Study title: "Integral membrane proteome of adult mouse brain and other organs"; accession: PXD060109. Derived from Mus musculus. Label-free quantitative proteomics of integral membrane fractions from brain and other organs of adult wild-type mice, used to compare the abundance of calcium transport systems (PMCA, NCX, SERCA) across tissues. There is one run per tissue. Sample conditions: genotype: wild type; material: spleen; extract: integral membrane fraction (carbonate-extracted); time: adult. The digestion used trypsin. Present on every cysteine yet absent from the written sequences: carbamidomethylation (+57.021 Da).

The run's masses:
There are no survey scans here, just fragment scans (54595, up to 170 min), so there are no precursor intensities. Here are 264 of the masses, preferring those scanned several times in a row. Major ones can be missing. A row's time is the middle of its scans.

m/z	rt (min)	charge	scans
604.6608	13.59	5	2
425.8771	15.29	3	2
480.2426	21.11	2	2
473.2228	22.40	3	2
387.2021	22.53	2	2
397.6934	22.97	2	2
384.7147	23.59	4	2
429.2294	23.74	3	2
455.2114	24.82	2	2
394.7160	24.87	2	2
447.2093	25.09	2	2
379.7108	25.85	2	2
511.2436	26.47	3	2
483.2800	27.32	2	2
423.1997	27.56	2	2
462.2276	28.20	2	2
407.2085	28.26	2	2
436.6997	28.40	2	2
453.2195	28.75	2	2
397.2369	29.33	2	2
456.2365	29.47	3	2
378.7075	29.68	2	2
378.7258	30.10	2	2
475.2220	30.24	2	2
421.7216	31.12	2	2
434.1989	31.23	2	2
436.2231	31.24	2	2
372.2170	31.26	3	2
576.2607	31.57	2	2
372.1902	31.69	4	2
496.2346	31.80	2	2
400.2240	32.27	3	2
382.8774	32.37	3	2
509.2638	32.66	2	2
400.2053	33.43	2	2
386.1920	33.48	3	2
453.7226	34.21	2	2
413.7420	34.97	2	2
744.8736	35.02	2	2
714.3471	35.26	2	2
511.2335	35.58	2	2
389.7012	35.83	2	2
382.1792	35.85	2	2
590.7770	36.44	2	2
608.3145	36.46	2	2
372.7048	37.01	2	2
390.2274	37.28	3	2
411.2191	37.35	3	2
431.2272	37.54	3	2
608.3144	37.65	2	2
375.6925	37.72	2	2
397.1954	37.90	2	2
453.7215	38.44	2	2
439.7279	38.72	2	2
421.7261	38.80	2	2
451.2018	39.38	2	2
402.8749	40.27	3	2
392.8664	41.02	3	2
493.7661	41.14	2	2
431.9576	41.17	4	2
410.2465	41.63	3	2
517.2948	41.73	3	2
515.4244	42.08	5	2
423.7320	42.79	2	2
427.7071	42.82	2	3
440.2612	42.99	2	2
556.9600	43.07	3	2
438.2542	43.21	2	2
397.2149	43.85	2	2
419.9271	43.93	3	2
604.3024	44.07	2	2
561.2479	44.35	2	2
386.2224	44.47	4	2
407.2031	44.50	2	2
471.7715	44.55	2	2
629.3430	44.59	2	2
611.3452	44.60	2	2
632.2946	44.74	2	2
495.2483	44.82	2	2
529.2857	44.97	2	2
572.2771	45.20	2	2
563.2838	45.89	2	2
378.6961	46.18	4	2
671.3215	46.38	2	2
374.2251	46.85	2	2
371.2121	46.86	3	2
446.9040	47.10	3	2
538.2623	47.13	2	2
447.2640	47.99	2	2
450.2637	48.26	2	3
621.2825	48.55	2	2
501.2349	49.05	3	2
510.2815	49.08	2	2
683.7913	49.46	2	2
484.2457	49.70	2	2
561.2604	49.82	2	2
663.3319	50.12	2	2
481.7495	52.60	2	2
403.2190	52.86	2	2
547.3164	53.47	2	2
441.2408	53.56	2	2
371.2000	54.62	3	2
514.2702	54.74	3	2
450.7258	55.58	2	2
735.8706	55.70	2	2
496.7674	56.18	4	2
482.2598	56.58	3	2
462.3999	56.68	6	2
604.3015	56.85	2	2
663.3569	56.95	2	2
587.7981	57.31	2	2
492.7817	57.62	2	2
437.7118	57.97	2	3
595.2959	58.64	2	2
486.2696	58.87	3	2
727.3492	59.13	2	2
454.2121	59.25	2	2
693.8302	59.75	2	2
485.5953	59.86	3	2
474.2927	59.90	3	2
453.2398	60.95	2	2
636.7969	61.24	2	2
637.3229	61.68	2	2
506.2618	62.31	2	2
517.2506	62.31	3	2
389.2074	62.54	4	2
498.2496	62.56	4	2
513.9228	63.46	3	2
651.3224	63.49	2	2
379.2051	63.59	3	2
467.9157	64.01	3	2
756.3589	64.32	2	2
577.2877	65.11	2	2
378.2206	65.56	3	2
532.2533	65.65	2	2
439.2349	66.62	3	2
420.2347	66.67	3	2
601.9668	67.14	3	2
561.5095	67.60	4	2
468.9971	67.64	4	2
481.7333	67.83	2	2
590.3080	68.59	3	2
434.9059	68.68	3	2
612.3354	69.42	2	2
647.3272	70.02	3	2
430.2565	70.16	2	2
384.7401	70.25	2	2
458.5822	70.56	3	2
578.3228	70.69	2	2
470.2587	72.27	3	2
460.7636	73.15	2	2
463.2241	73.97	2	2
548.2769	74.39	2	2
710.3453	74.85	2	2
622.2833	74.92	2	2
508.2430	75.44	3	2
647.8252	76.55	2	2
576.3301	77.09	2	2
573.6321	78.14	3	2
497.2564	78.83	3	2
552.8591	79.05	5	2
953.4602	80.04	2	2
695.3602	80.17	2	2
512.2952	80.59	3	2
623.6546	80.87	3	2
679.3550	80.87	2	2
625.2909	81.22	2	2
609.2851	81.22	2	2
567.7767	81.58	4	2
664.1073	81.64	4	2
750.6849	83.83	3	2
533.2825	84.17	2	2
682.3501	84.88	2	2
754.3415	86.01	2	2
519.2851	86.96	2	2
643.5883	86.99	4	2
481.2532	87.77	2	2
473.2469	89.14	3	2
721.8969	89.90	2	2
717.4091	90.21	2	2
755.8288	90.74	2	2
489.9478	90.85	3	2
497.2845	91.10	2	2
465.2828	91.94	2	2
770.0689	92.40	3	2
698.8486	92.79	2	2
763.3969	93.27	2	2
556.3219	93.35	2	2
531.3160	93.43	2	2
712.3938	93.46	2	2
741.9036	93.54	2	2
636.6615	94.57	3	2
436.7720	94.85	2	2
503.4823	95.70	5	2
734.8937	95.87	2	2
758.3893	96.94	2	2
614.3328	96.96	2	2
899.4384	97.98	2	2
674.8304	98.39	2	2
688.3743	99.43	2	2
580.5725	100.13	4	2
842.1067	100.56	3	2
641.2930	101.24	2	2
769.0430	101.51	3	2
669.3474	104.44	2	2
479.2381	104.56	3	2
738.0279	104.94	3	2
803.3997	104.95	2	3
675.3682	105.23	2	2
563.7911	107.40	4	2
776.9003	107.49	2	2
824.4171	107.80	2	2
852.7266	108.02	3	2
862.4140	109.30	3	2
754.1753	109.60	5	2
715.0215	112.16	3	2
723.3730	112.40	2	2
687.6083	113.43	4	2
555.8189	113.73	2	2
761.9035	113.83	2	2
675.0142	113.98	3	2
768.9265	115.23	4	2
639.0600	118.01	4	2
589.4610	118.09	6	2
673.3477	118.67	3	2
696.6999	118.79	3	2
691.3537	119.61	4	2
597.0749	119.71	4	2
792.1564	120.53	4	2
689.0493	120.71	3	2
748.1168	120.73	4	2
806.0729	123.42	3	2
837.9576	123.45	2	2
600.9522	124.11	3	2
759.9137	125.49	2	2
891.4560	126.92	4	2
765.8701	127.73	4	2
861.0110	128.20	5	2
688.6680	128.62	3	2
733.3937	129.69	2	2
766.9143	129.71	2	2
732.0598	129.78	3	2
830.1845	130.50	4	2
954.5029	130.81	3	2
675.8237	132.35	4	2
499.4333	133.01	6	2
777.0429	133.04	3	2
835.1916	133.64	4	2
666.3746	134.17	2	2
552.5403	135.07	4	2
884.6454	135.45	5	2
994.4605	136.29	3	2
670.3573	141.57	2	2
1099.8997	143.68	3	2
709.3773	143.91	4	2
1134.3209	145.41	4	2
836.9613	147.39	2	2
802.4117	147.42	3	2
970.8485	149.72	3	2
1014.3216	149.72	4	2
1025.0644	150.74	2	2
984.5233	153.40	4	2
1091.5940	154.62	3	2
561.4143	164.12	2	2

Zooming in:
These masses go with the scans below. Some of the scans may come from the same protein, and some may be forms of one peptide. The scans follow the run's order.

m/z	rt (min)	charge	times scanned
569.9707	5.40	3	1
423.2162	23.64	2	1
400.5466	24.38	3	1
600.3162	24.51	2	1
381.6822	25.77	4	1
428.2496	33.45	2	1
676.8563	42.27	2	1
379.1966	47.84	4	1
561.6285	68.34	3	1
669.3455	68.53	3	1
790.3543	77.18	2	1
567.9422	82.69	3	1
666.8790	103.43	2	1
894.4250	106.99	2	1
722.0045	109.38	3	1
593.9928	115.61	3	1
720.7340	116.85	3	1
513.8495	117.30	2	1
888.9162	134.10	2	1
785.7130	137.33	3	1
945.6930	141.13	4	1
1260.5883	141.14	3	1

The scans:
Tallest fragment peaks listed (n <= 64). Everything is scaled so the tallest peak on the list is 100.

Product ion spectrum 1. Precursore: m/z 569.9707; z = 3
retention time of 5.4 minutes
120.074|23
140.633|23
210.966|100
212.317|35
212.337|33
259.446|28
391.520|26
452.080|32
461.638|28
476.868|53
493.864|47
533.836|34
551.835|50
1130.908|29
Assignment: ASSCSLAVISPFLVEK (confidence 60%)
Source protein: Receptor-interacting serine/threonine-protein kinase 2 (Ripk2, P58801), if the peptide is right
What each peak is: {"551.835": "y10++"}

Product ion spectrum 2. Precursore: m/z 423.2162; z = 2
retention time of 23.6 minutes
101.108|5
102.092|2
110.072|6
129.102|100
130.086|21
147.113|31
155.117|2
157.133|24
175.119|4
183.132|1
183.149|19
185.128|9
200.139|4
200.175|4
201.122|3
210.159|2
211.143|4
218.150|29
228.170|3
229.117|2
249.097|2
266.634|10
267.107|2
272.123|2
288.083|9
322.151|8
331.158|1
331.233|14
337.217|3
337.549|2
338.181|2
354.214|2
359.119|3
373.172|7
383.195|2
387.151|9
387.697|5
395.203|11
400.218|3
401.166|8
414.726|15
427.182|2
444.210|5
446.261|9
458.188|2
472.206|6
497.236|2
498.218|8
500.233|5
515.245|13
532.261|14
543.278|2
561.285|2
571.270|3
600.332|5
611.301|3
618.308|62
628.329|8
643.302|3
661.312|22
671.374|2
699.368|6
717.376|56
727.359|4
Assignment: ALEHGYR (confidence 99%)
Source protein: Tyrosine-protein kinase HCK (Hck, P08103)
What each peak is: {"110.072": "H immonium", "157.133": "a2", "175.119": "y1", "185.128": "b2", "266.634": "y4++", "322.151": "y5-H2O++", "331.158": "y5++", "338.181": "y2", "387.697": "y6++", "395.203": "y3", "532.261": "y4"}
Likely also present: KVGDDIAK, charge 2, m/z 423.24; its peaks: y1 147.113, y2 218.150, b2 228.170, y3 331.233, b4 400.218, y4 446.261, b5 515.245, y5 561.285, y6 618.308, b6 628.329, b7 699.368, y7 717.376

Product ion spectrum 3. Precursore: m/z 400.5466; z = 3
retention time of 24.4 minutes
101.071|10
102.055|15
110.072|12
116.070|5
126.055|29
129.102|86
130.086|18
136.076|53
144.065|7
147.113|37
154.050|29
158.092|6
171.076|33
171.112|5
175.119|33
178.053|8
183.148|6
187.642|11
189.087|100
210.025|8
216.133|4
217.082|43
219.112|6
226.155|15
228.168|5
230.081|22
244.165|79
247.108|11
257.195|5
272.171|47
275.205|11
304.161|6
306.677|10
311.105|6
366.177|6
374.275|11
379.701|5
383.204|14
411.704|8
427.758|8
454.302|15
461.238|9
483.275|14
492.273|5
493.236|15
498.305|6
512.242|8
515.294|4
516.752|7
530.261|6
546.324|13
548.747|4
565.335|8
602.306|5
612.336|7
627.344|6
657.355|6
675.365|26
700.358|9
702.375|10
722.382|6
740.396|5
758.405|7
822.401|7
Assignment: SEEGSKQPLPK (confidence 99%)
Source protein: Tyrosine-protein kinase HCK (Hck, P08103)
What each peak is: {"101.071": "Q immonium", "102.055": "E immonium", "129.102": "y1-H2O", "130.086": "y1-NH3", "147.113": "y1", "189.087": "a2", "217.082": "b2", "226.155": "y2-H2O", "244.165": "y2", "427.758": "y8++", "454.302": "y4", "483.275": "y9-H2O++", "565.335": "y5-NH3"}

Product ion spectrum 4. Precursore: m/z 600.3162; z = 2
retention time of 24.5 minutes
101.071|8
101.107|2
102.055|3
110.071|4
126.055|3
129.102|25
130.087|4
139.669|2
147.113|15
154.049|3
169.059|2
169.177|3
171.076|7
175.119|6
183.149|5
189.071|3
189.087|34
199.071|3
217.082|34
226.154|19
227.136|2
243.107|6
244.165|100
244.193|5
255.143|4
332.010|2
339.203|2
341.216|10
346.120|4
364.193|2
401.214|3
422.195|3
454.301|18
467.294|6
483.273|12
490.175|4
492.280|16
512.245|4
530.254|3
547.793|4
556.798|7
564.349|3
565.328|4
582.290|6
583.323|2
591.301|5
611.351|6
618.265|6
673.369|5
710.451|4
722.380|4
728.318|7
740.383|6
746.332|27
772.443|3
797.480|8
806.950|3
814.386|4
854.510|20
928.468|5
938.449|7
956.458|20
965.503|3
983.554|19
The same neutral mass as scan 3, in a different charge state and at about the same time. Shared peaks include that scan's b2, y1, y2 and y4.
Assignment: SEEGSKQPLPK (confidence 99%)
Source protein: Tyrosine-protein kinase HCK (Hck, P08103)
What each peak is: {"101.071": "Q immonium", "101.107": "K immonium", "102.055": "E immonium", "129.102": "y1-H2O", "130.087": "y1-NH3", "147.113": "y1", "189.087": "a2", "199.071": "b2-H2O", "217.082": "b2", "226.154": "y2-H2O", "227.136": "y2-NH3", "244.165": "y2", "339.203": "int. QPL", "346.120": "b3", "401.214": "int. GSKQ", "422.195": "b8++", "454.301": "y4", "467.294": "int. KQPL", "483.273": "y9-H2O++", "490.175": "b5", "492.280": "y9++", "547.793": "y10-H2O++", "556.798": "y10++", "565.328": "y5-NH3", "591.301": "precursor-H2O++", "618.265": "b6", "710.451": "y6", "728.318": "b7-H2O", "746.332": "b7", "797.480": "y7", "854.510": "y8", "928.468": "a9", "938.449": "b9-H2O", "956.458": "b9", "983.554": "y9"}

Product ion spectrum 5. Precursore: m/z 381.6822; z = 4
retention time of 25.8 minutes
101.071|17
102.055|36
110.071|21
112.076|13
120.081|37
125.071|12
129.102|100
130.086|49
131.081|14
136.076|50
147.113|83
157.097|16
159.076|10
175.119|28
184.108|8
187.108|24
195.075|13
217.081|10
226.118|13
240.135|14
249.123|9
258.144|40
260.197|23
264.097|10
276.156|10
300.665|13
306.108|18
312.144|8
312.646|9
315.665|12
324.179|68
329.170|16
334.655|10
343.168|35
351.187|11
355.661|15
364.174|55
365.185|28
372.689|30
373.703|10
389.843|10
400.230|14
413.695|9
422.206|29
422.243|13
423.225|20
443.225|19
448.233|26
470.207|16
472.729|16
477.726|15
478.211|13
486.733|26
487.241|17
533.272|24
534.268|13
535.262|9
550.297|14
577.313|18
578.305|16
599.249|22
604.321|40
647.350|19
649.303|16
Assignment: RRGETENEEFEK (confidence 99%)
Source protein: Caldesmon 1 (Cald1, E9QA15)
What each peak is: {"102.055": "E immonium", "120.081": "F immonium", "129.102": "y1-H2O", "130.086": "y1-NH3", "147.113": "y1", "258.144": "y2-H2O", "276.156": "y2", "300.665": "b5++", "365.185": "b6++", "413.695": "b7-NH3++", "422.206": "b7++", "423.225": "y3", "477.726": "b8-H2O++", "478.211": "b8-NH3++", "486.733": "b8++"}

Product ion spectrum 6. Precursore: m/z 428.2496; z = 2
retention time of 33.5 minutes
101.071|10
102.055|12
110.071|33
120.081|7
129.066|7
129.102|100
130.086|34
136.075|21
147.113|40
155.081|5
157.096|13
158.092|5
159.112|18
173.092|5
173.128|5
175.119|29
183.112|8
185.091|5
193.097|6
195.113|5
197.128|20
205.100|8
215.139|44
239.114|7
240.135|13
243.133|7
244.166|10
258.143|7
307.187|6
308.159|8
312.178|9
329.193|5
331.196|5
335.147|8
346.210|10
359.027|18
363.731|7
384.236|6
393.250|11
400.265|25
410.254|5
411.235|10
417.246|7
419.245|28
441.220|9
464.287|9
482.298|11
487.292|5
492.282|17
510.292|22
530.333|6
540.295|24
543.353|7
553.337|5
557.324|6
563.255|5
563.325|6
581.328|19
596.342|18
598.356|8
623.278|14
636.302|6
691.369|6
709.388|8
Assignment: ITPTPAQK (confidence 90%)
Source protein: Protein phosphatase 1 regulatory subunit 12C (Ppp1r12c, Q3UMT1)
What each peak is: {"101.071": "Q immonium", "129.102": "y1-H2O", "130.086": "y1-NH3", "147.113": "y1", "197.128": "b2-H2O", "215.139": "b2", "258.143": "y2-NH3", "312.178": "y6-H2O++", "346.210": "y3", "419.245": "precursor-H2O++", "482.298": "a5", "492.282": "b5-H2O", "510.292": "b5", "553.337": "a6", "581.328": "b6", "709.388": "b7"}

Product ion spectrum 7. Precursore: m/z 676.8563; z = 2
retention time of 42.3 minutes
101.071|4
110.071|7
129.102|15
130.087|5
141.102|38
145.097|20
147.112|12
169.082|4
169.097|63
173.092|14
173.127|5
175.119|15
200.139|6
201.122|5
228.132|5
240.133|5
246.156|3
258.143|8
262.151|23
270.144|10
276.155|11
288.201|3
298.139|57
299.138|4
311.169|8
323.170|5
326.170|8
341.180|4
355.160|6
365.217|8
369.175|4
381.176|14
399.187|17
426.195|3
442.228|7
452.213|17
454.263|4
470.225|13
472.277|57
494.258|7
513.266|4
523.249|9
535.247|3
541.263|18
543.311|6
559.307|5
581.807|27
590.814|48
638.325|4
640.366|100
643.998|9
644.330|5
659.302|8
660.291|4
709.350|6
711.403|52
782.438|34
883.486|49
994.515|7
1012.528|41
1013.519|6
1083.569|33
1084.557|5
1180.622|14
Assignment: TAPAETAAPAPVEK (confidence 99%)
Source protein: Histone H1.5 (H1-5, P43276)
What each peak is: {"129.102": "y1-H2O", "130.087": "y1-NH3", "141.102": "int. AP-CO", "145.097": "a2", "147.112": "y1", "169.097": "int. AP", "173.092": "b2", "240.133": "int. APA", "258.143": "y2-H2O", "270.144": "b3", "276.155": "y2", "298.139": "int. PAE", "311.169": "int. AAPA", "323.170": "b4-H2O", "326.170": "int. PVE", "341.180": "b4", "365.217": "int. PAPV", "369.175": "int. APAE", "399.187": "int. PAET", "442.228": "a5", "452.213": "b5-H2O", "454.263": "y4-H2O", "470.225": "b5", "472.277": "y4", "494.258": "int. PAPVE", "541.263": "int. PAETAA", "543.311": "y5", "581.807": "y12-H2O++", "590.814": "y12++", "640.366": "y6", "711.403": "y7", "782.438": "y8", "883.486": "y9", "994.515": "y10-H2O", "1012.528": "y10", "1083.569": "y11", "1180.622": "y12"}

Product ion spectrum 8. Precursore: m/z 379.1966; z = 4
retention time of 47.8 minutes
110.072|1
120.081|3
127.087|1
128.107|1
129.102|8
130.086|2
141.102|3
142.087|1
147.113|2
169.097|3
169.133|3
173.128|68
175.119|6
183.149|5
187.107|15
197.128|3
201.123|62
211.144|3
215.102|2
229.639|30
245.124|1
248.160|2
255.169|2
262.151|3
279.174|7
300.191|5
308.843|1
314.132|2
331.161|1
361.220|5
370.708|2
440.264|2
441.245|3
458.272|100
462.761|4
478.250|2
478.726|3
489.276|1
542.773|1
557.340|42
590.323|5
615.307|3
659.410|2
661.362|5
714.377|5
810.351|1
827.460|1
Assignment: no confident match

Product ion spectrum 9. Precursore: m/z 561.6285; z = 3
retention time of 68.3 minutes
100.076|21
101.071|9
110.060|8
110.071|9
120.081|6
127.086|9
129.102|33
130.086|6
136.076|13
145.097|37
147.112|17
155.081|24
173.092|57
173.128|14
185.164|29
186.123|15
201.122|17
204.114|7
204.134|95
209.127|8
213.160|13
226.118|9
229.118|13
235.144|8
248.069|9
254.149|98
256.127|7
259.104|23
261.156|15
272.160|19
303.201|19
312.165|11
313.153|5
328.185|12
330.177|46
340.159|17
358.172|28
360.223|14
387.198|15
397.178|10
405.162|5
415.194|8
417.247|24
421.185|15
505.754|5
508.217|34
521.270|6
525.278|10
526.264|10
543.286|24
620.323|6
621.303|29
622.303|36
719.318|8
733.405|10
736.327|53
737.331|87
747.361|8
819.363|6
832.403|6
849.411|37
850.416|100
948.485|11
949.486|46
Assignment: unknown
A peptide near this m/z would explain some peaks: ATVLDLSCNK, charge 2, m/z 560.79; its peaks: y1 147.112, b2 173.092, y2 261.156, b3 272.160, y3 421.185, y4 508.217, y5 621.303, y6 736.327, y7 849.411, y8 948.485

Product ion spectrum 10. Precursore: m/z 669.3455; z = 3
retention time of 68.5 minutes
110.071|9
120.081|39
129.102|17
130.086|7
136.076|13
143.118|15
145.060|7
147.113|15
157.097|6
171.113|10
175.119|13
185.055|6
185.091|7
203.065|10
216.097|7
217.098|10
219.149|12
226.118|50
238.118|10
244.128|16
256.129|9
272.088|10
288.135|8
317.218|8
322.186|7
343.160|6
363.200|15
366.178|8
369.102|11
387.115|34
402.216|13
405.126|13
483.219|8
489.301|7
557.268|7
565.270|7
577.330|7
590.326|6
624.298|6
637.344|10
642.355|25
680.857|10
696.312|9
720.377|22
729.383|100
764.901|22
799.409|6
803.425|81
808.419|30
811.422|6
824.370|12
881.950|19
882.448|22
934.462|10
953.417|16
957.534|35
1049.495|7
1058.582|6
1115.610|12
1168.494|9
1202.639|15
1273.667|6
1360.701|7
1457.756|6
Assignment: GSVFSAPSASGTPNKETAGLK (confidence 99%)
Source protein: Caldesmon 1 (Cald1, E9QA15)
What each peak is: {"120.081": "F immonium", "129.102": "y1-H2O", "130.086": "y1-NH3", "145.060": "b2", "147.113": "y1", "157.097": "int. PS-CO", "185.091": "int. PS", "216.097": "int. ASG", "226.118": "b3-H2O", "238.118": "int. SAP-H2O", "244.128": "b3", "256.129": "int. SAP", "317.218": "y3", "343.160": "int. SAPS", "489.301": "y5", "637.344": "y13++", "680.857": "y14++", "720.377": "y15-H2O++", "729.383": "y15++", "764.901": "y16++", "799.409": "y17-H2O++", "808.419": "y17++", "881.950": "y18++", "882.448": "y18++ isotope", "957.534": "y9", "1049.495": "b12", "1058.582": "y10", "1115.610": "y11", "1202.639": "y12", "1273.667": "y13", "1360.701": "y14", "1457.756": "y15"}
Likely also present: GISQEQMNEFR, charge 2, m/z 669.81; its peaks: b2 171.113, y1 175.119, y2 322.186, y4 565.270, y5 696.312, y6 824.370, y7 953.417

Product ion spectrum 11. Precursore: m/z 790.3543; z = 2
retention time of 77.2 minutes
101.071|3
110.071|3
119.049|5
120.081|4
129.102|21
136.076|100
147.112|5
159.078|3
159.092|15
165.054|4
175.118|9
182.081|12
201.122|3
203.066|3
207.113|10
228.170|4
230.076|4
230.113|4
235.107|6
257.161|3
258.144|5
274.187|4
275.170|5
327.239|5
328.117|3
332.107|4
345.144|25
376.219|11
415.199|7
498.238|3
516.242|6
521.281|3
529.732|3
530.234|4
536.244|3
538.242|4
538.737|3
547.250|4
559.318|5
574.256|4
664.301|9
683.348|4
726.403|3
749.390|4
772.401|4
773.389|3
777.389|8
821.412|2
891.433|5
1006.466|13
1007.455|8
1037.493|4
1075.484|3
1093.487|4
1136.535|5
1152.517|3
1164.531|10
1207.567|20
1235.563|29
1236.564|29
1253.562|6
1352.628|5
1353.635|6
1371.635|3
Assignment: no confident match

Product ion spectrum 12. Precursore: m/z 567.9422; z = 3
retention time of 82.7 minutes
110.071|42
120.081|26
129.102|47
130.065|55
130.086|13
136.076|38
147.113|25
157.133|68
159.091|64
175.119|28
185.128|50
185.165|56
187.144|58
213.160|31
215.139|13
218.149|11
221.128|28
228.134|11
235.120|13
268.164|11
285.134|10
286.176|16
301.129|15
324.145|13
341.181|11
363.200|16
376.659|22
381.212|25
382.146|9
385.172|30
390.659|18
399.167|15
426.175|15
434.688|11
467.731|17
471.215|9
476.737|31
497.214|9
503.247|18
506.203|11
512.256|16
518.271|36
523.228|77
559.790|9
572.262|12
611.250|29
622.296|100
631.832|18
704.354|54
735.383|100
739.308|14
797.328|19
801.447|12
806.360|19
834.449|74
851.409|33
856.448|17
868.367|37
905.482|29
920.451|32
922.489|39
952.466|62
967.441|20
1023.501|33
Assignment: SGHTNNWAVLVCTSR (confidence 99%)
Source protein: GPI-anchor transamidase (Pigk, Q9CXY9)
What each peak is: {"110.071": "H immonium", "159.091": "W immonium", "175.119": "y1", "363.200": "y3", "390.659": "b7-NH3++", "399.167": "b7++", "426.175": "b8-NH3++", "434.688": "b8++", "497.214": "b5", "506.203": "y4-NH3", "523.228": "y4", "611.250": "b6", "622.296": "y5", "735.383": "y6", "797.328": "b7", "834.449": "y7", "851.409": "precursor++", "868.367": "b8", "905.482": "y8", "967.441": "b9"}

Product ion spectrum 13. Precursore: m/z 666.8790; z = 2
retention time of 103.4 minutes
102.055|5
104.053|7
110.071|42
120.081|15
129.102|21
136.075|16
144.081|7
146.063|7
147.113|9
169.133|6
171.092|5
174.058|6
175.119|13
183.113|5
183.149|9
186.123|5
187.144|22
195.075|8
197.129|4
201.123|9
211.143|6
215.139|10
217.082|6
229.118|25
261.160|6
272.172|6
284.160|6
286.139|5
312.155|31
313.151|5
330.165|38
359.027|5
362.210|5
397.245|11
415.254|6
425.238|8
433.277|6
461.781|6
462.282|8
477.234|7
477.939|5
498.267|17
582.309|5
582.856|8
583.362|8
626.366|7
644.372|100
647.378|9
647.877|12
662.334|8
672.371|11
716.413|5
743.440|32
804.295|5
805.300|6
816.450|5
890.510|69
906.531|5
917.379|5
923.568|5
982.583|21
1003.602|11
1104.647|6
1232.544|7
Assignment: SELLFRQRQR (confidence 98%)
Source protein: Acetylcholine receptor subunit gamma (Chrng, P04760)
What each peak is: {"102.055": "E immonium", "120.081": "F immonium", "175.119": "y1", "217.082": "b2", "312.155": "b3-H2O", "330.165": "b3", "425.238": "b4-H2O", "743.440": "y5", "890.510": "y6", "1003.602": "y7"}

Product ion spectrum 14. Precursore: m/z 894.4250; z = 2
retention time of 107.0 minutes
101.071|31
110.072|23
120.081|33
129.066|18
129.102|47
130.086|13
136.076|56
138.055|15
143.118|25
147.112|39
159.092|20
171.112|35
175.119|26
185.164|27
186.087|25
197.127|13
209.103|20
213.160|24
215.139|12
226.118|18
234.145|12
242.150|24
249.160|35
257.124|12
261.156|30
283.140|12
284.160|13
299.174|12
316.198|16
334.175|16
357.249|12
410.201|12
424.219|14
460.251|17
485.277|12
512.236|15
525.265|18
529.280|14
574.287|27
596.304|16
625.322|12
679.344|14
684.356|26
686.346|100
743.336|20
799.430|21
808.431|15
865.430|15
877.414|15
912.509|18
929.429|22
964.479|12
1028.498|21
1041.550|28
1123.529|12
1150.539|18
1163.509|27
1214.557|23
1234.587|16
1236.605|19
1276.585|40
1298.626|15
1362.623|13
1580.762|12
Assignment: LGAGQFGEVWM(+15.99)ATYNK (confidence 99%)
Source protein: Tyrosine-protein kinase HCK (Hck, P08103)
What each peak is: {"101.071": "Q immonium", "120.081": "F immonium", "129.102": "y1-H2O", "130.086": "y1-NH3", "136.076": "Y immonium", "143.118": "a2", "147.112": "y1", "159.092": "W immonium", "171.112": "b2", "186.087": "int. GAG", "242.150": "b3", "257.124": "int. AGQ", "261.156": "y2", "299.174": "b4", "410.201": "b5-NH3", "424.219": "y3", "525.265": "y4", "574.287": "b6", "596.304": "y5", "679.344": "y6-CH4SO", "743.336": "y6", "929.429": "y7", "1028.498": "y8", "1214.557": "y10"}

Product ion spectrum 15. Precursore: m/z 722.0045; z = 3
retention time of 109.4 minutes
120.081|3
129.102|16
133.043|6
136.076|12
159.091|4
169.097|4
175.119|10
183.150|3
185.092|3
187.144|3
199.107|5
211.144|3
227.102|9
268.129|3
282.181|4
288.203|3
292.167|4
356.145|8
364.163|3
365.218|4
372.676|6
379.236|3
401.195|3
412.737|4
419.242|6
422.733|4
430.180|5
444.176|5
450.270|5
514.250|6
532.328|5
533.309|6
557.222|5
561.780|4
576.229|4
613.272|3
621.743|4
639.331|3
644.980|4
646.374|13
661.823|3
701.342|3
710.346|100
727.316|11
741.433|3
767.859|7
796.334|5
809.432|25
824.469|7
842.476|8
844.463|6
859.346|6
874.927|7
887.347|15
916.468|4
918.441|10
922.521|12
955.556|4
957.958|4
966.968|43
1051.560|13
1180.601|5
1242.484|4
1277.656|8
Assignment: M(+15.99)PRPDNCPEELYNIMIR (confidence 99%)
Source protein: Tyrosine-protein kinase HCK (Hck, P08103)
What each peak is: {"133.043": "C(cam) immonium", "136.076": "Y immonium", "175.119": "y1", "199.107": "int. PE-CO", "227.102": "int. PE", "288.203": "y2", "356.145": "int. PEE", "364.163": "b6++", "401.195": "b3", "419.242": "y3", "444.176": "b7++", "532.328": "y4", "557.222": "b9++", "613.272": "b5", "621.743": "b10++", "639.331": "y10++", "646.374": "y5", "710.346": "y11-H2O++", "727.316": "b6", "767.859": "y12-NH3++", "809.432": "y6", "887.347": "b7", "922.521": "y7", "1051.560": "y8", "1180.601": "y9", "1242.484": "b10", "1277.656": "y10"}

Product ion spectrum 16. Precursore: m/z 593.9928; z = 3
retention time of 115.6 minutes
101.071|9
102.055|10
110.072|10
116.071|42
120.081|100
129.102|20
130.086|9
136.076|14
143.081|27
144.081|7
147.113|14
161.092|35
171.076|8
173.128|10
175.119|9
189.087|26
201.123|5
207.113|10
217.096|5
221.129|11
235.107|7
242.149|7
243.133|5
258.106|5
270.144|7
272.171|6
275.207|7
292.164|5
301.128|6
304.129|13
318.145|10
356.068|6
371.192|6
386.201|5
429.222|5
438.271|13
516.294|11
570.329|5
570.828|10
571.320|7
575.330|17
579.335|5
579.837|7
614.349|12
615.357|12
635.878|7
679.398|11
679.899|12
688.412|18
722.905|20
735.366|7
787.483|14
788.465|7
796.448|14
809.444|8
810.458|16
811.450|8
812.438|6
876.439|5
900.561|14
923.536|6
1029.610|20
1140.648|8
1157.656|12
Assignment: STFSSLQELVLHYKK (confidence 99%)
Source protein: Tyrosine-protein kinase HCK (Hck, P08103)
What each peak is: {"101.071": "Q immonium", "102.055": "E immonium", "110.072": "H immonium", "120.081": "F immonium", "129.102": "y1-H2O", "130.086": "y1-NH3", "136.076": "Y immonium", "147.113": "y1", "161.092": "a2", "171.076": "b2-H2O", "173.128": "int. SL-CO", "189.087": "b2", "201.123": "int. SL", "207.113": "int. FS-CO", "217.096": "int. FS-H2O", "235.107": "int. FS", "242.149": "int. LQ", "243.133": "int. EL", "258.106": "int. QE", "275.207": "y2", "292.164": "int. YK", "301.128": "int. HY", "318.145": "b3-H2O", "371.192": "int. LQE", "429.222": "int. HYK", "438.271": "y3", "570.329": "y9-H2O++", "570.828": "y9-NH3++", "575.330": "y4", "579.335": "y9++", "579.837": "y9++ isotope", "635.878": "y10++", "679.398": "y11++", "679.899": "y11++ isotope", "688.412": "y5", "722.905": "y12++", "787.483": "y6", "796.448": "y13++", "900.561": "y7", "1029.610": "y8", "1140.648": "y9-NH3", "1157.656": "y9"}

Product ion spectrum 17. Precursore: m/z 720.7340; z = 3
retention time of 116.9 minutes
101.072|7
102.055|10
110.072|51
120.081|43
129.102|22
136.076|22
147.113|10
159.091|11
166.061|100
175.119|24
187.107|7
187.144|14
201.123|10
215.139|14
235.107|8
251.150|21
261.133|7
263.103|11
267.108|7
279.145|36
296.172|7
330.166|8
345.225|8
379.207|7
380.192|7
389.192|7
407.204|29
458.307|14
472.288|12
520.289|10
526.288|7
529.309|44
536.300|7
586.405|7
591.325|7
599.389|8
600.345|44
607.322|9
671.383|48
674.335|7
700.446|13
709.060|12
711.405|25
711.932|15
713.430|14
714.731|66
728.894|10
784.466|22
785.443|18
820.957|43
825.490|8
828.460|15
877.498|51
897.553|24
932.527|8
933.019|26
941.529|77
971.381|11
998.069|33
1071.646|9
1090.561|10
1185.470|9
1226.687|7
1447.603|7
Assignment: (+27.99)-HLQLAIRNDEELNKLLGR (confidence 85%)
Source protein: Histone H2A type 1-B (H2ac4, C0HKE1) (or a close relative)
What each peak is: {"101.072": "Q immonium", "102.055": "E immonium", "110.072": "H immonium", "166.061": "b1", "175.119": "y1", "251.150": "a2", "261.133": "b2-H2O", "279.145": "b2", "345.225": "y3", "379.207": "a3", "389.192": "b3-H2O", "407.204": "b3", "458.307": "y4", "520.289": "b4", "586.405": "y5", "591.325": "b5", "674.335": "b11++", "700.446": "y6", "714.731": "precursor-H2O+++", "728.894": "y12++", "785.443": "y13++", "820.957": "y14++", "877.498": "y15++", "932.527": "y16-H2O++", "933.019": "y16-NH3++", "941.529": "y16++", "998.069": "y17++"}

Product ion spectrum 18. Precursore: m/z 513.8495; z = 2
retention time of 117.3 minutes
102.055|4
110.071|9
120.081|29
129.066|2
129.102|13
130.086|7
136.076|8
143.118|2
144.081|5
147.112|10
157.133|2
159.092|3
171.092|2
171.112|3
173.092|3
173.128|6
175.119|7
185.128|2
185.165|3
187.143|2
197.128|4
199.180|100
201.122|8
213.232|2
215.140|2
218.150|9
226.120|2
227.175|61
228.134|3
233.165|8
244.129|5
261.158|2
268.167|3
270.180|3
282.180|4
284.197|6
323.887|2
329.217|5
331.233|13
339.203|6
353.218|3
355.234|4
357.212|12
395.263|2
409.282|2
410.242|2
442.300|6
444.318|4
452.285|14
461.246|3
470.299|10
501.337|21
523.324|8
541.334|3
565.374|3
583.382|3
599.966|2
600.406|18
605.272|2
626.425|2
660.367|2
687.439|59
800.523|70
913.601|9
Assignment: LLISVGLLAK (confidence 99%)
Source protein: CMP-sialic acid transporter (Slc35a1, Q61420)
What each peak is: {"129.102": "y1-H2O", "130.086": "y1-NH3", "143.118": "int. GL-CO", "147.112": "y1", "157.133": "int. LA-CO", "171.112": "int. GL", "185.128": "int. LA", "199.180": "a2", "201.122": "y2-NH3", "218.150": "y2", "226.120": "int. SVG-H2O", "227.175": "b2", "244.129": "int. SVG", "270.180": "int. VGL", "284.197": "int. GLL", "331.233": "y3", "355.234": "int. GLLA", "357.212": "int. ISVG", "409.282": "b4-H2O", "444.318": "y4", "501.337": "y5", "565.374": "b6-H2O", "583.382": "b6", "600.406": "y6", "687.439": "y7", "800.523": "y8", "913.601": "y9"}

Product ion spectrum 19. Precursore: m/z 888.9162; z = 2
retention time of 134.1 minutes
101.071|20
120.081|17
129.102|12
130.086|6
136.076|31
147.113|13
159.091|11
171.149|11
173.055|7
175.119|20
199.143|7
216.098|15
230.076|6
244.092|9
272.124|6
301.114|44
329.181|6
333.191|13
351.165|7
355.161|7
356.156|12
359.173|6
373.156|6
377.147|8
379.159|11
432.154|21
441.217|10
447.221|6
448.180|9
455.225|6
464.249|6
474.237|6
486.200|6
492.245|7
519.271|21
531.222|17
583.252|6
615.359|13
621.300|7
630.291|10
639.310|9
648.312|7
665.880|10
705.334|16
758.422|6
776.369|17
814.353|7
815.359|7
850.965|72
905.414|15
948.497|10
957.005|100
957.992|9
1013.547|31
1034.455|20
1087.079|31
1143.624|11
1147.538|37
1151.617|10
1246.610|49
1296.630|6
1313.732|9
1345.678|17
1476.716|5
Assignment: GDQMVVLEEAGEWWK (confidence 99%)
Source protein: Tyrosine-protein kinase HCK (Hck, P08103)
What each peak is: {"101.071": "Q immonium", "129.102": "y1-H2O", "130.086": "y1-NH3", "147.113": "y1", "159.091": "W immonium", "173.055": "b2", "301.114": "b3", "333.191": "y2", "359.173": "int. QMV", "432.154": "b4", "519.271": "y3", "531.222": "b5", "630.291": "b6", "648.312": "y4", "705.334": "y5", "776.369": "y6", "905.414": "y7", "1034.455": "y8", "1147.538": "y9", "1246.610": "y10", "1345.678": "y11", "1476.716": "y12"}

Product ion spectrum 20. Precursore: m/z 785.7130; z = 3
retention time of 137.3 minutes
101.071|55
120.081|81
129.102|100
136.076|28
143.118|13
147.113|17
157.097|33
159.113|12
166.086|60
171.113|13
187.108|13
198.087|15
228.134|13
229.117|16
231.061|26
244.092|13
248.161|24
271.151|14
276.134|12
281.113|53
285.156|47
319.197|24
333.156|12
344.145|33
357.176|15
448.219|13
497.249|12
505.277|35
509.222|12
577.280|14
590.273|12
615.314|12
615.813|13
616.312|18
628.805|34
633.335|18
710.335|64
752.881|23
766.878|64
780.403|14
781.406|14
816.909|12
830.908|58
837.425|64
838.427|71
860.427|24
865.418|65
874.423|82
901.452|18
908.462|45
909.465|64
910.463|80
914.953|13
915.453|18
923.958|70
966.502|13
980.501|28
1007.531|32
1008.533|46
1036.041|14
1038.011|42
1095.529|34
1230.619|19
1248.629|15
Assignment: NRPEERPTFEYIQSVLDDF (confidence 99%)
Source protein: Tyrosine-protein kinase HCK (Hck, P08103)
What each peak is: {"101.071": "Q immonium", "120.081": "F immonium", "136.076": "Y immonium", "159.113": "int. SV-CO", "166.086": "y1", "187.108": "int. SV", "229.117": "int. LD", "231.061": "int. DD", "271.151": "b2", "281.113": "y2", "344.145": "int. LDD", "497.249": "b4", "509.222": "y4", "628.805": "b10++", "710.335": "b11++", "766.878": "b12++", "830.908": "b13++", "865.418": "y14++", "874.423": "b14++", "914.953": "b15-H2O++", "915.453": "b15-NH3++", "923.958": "b15++", "1038.011": "b17++", "1095.529": "b18++"}

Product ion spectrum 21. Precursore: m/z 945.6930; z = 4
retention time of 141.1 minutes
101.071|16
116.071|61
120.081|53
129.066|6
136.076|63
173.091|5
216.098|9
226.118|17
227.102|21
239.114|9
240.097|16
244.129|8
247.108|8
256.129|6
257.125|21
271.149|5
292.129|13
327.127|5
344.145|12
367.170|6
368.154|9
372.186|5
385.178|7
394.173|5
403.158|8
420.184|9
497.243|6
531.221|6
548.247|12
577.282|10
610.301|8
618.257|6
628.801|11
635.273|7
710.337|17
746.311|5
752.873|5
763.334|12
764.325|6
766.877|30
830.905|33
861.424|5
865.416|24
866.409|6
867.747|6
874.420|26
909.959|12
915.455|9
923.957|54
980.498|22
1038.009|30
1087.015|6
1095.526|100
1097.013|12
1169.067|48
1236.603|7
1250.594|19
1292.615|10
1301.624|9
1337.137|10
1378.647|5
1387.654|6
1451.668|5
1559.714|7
Against scan 20, this peptide measures about 1424.63 Da heavier. Recurring here: scan 20's b10++, b11++, b12++, b13++, b14++, b15++, b17++ and b18++.
Assignment: NRPEERPTFEYIQSVLDDFYTATESQYQQQP (confidence 99%)
Source protein: Tyrosine-protein kinase HCK (Hck, P08103)
What each peak is: {"101.071": "Q immonium", "116.071": "y1", "120.081": "F immonium", "136.076": "Y immonium", "173.091": "int. TA", "216.098": "int. QS", "226.118": "y2-H2O", "227.102": "y2-NH3", "244.129": "y2", "257.125": "int. QQ", "271.149": "b2", "292.129": "int. QY", "344.145": "int. LDD", "372.186": "y3", "420.184": "int. QYQ", "497.243": "b4", "548.247": "int. QYQQ", "628.801": "b10++", "710.337": "b11++", "766.877": "b12++", "830.905": "b13++", "861.424": "b7-H2O", "865.416": "b14-H2O++", "867.747": "b21+++", "874.420": "b14++", "915.455": "b15-NH3++", "923.957": "b15++", "980.498": "b8", "1038.009": "b17++", "1087.015": "b18-NH3++", "1095.526": "b18++", "1169.067": "b19++", "1250.594": "b20++", "1292.615": "b21-NH3++", "1378.647": "b23-NH3++", "1451.668": "b24++"}

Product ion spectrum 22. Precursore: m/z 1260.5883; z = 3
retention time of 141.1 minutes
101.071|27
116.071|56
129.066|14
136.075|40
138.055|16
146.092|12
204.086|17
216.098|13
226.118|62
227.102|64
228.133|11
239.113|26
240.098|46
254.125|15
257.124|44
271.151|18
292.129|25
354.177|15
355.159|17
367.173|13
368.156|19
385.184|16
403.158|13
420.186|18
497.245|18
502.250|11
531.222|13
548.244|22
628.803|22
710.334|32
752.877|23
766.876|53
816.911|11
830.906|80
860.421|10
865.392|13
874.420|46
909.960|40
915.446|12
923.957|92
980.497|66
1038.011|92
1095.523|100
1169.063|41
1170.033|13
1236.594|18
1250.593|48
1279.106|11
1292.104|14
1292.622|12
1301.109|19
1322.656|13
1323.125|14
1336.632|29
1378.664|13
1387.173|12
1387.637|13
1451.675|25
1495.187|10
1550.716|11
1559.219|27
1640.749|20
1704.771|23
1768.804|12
The same neutral mass as scan 21, at another charge and at about the same time. Shared peaks include scan 21's b14++, b15++, b17++, b18++, b19++, b20++, b24++ and y1.
Assignment: NRPEERPTFEYIQSVLDDFYTATESQYQQQP (confidence 99%)
Source protein: Tyrosine-protein kinase HCK (Hck, P08103)
What each peak is: {"101.071": "Q immonium", "116.071": "y1", "136.075": "Y immonium", "216.098": "int. QS", "226.118": "y2-H2O", "227.102": "y2-NH3", "254.125": "b2-NH3", "257.124": "int. QQ", "271.151": "b2", "292.129": "int. QY", "354.177": "y3-H2O", "355.159": "y3-NH3", "385.184": "int. QQQ", "420.186": "int. QYQ", "497.245": "b4", "548.244": "int. QYQQ", "628.803": "b10++", "710.334": "b11++", "766.876": "b12++", "830.906": "b13++", "874.420": "b14++", "915.446": "b15-NH3++", "923.957": "b15++", "980.497": "b8", "1038.011": "b17++", "1095.523": "b18++", "1169.063": "b19++", "1250.593": "b20++", "1292.104": "b21-H2O++", "1301.109": "b21++", "1336.632": "b22++", "1451.675": "b24++", "1495.187": "b25++", "1550.716": "b26-NH3++", "1559.219": "b26++", "1640.749": "b27++", "1704.771": "b28++", "1768.804": "b29++"}

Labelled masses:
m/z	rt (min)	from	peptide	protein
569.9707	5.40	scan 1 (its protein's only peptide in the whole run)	ASSCSLAVISPFLVEK (uncertain)	Ripk2, if the peptide is right (rests on one peptide)
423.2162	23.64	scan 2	ALEHGYR	Hck
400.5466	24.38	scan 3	SEEGSKQPLPK	Hck
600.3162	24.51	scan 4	SEEGSKQPLPK	Hck
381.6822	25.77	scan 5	RRGETENEEFEK	Cald1
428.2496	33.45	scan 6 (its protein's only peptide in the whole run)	ITPTPAQK	Ppp1r12c (rests on one peptide)
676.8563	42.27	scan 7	TAPAETAAPAPVEK	H1-5
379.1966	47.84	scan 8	unlabelled	-
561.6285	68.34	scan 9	unlabelled	-
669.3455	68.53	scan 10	GSVFSAPSASGTPNKETAGLK	Cald1
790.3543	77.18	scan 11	unlabelled	-
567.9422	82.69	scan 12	SGHTNNWAVLVCTSR	Pigk
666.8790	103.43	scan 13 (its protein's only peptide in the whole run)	SELLFRQRQR	Chrng (rests on one peptide)
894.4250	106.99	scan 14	LGAGQFGEVWM(+15.99)ATYNK	Hck
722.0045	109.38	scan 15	M(+15.99)PRPDNCPEELYNIMIR	Hck
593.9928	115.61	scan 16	STFSSLQELVLHYKK	Hck
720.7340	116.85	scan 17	(+27.99)-HLQLAIRNDEELNKLLGR	H2ac4 (or a close relative)
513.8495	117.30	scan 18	LLISVGLLAK	Slc35a1
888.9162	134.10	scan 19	GDQMVVLEEAGEWWK	Hck
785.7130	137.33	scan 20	NRPEERPTFEYIQSVLDDF	Hck
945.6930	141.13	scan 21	NRPEERPTFEYIQSVLDDFYTATESQYQQQP	Hck
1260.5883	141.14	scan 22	NRPEERPTFEYIQSVLDDFYTATESQYQQQP	Hck

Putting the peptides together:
- Scans 2, 3, 4, 14, 15, 16, 19, 20, 21 and 22: 8 peptides of Tyrosine-protein kinase HCK (Hck, P08103). These scans cover residues 100-114, 212-226, 266-281, 345-355, 467-490 and 494-524 of its 524 residues.
- Scans 5 and 10: 2 peptides of Caldesmon 1 (Cald1, E9QA15). These scans cover residues 518-529 and 694-714 of its 768 residues.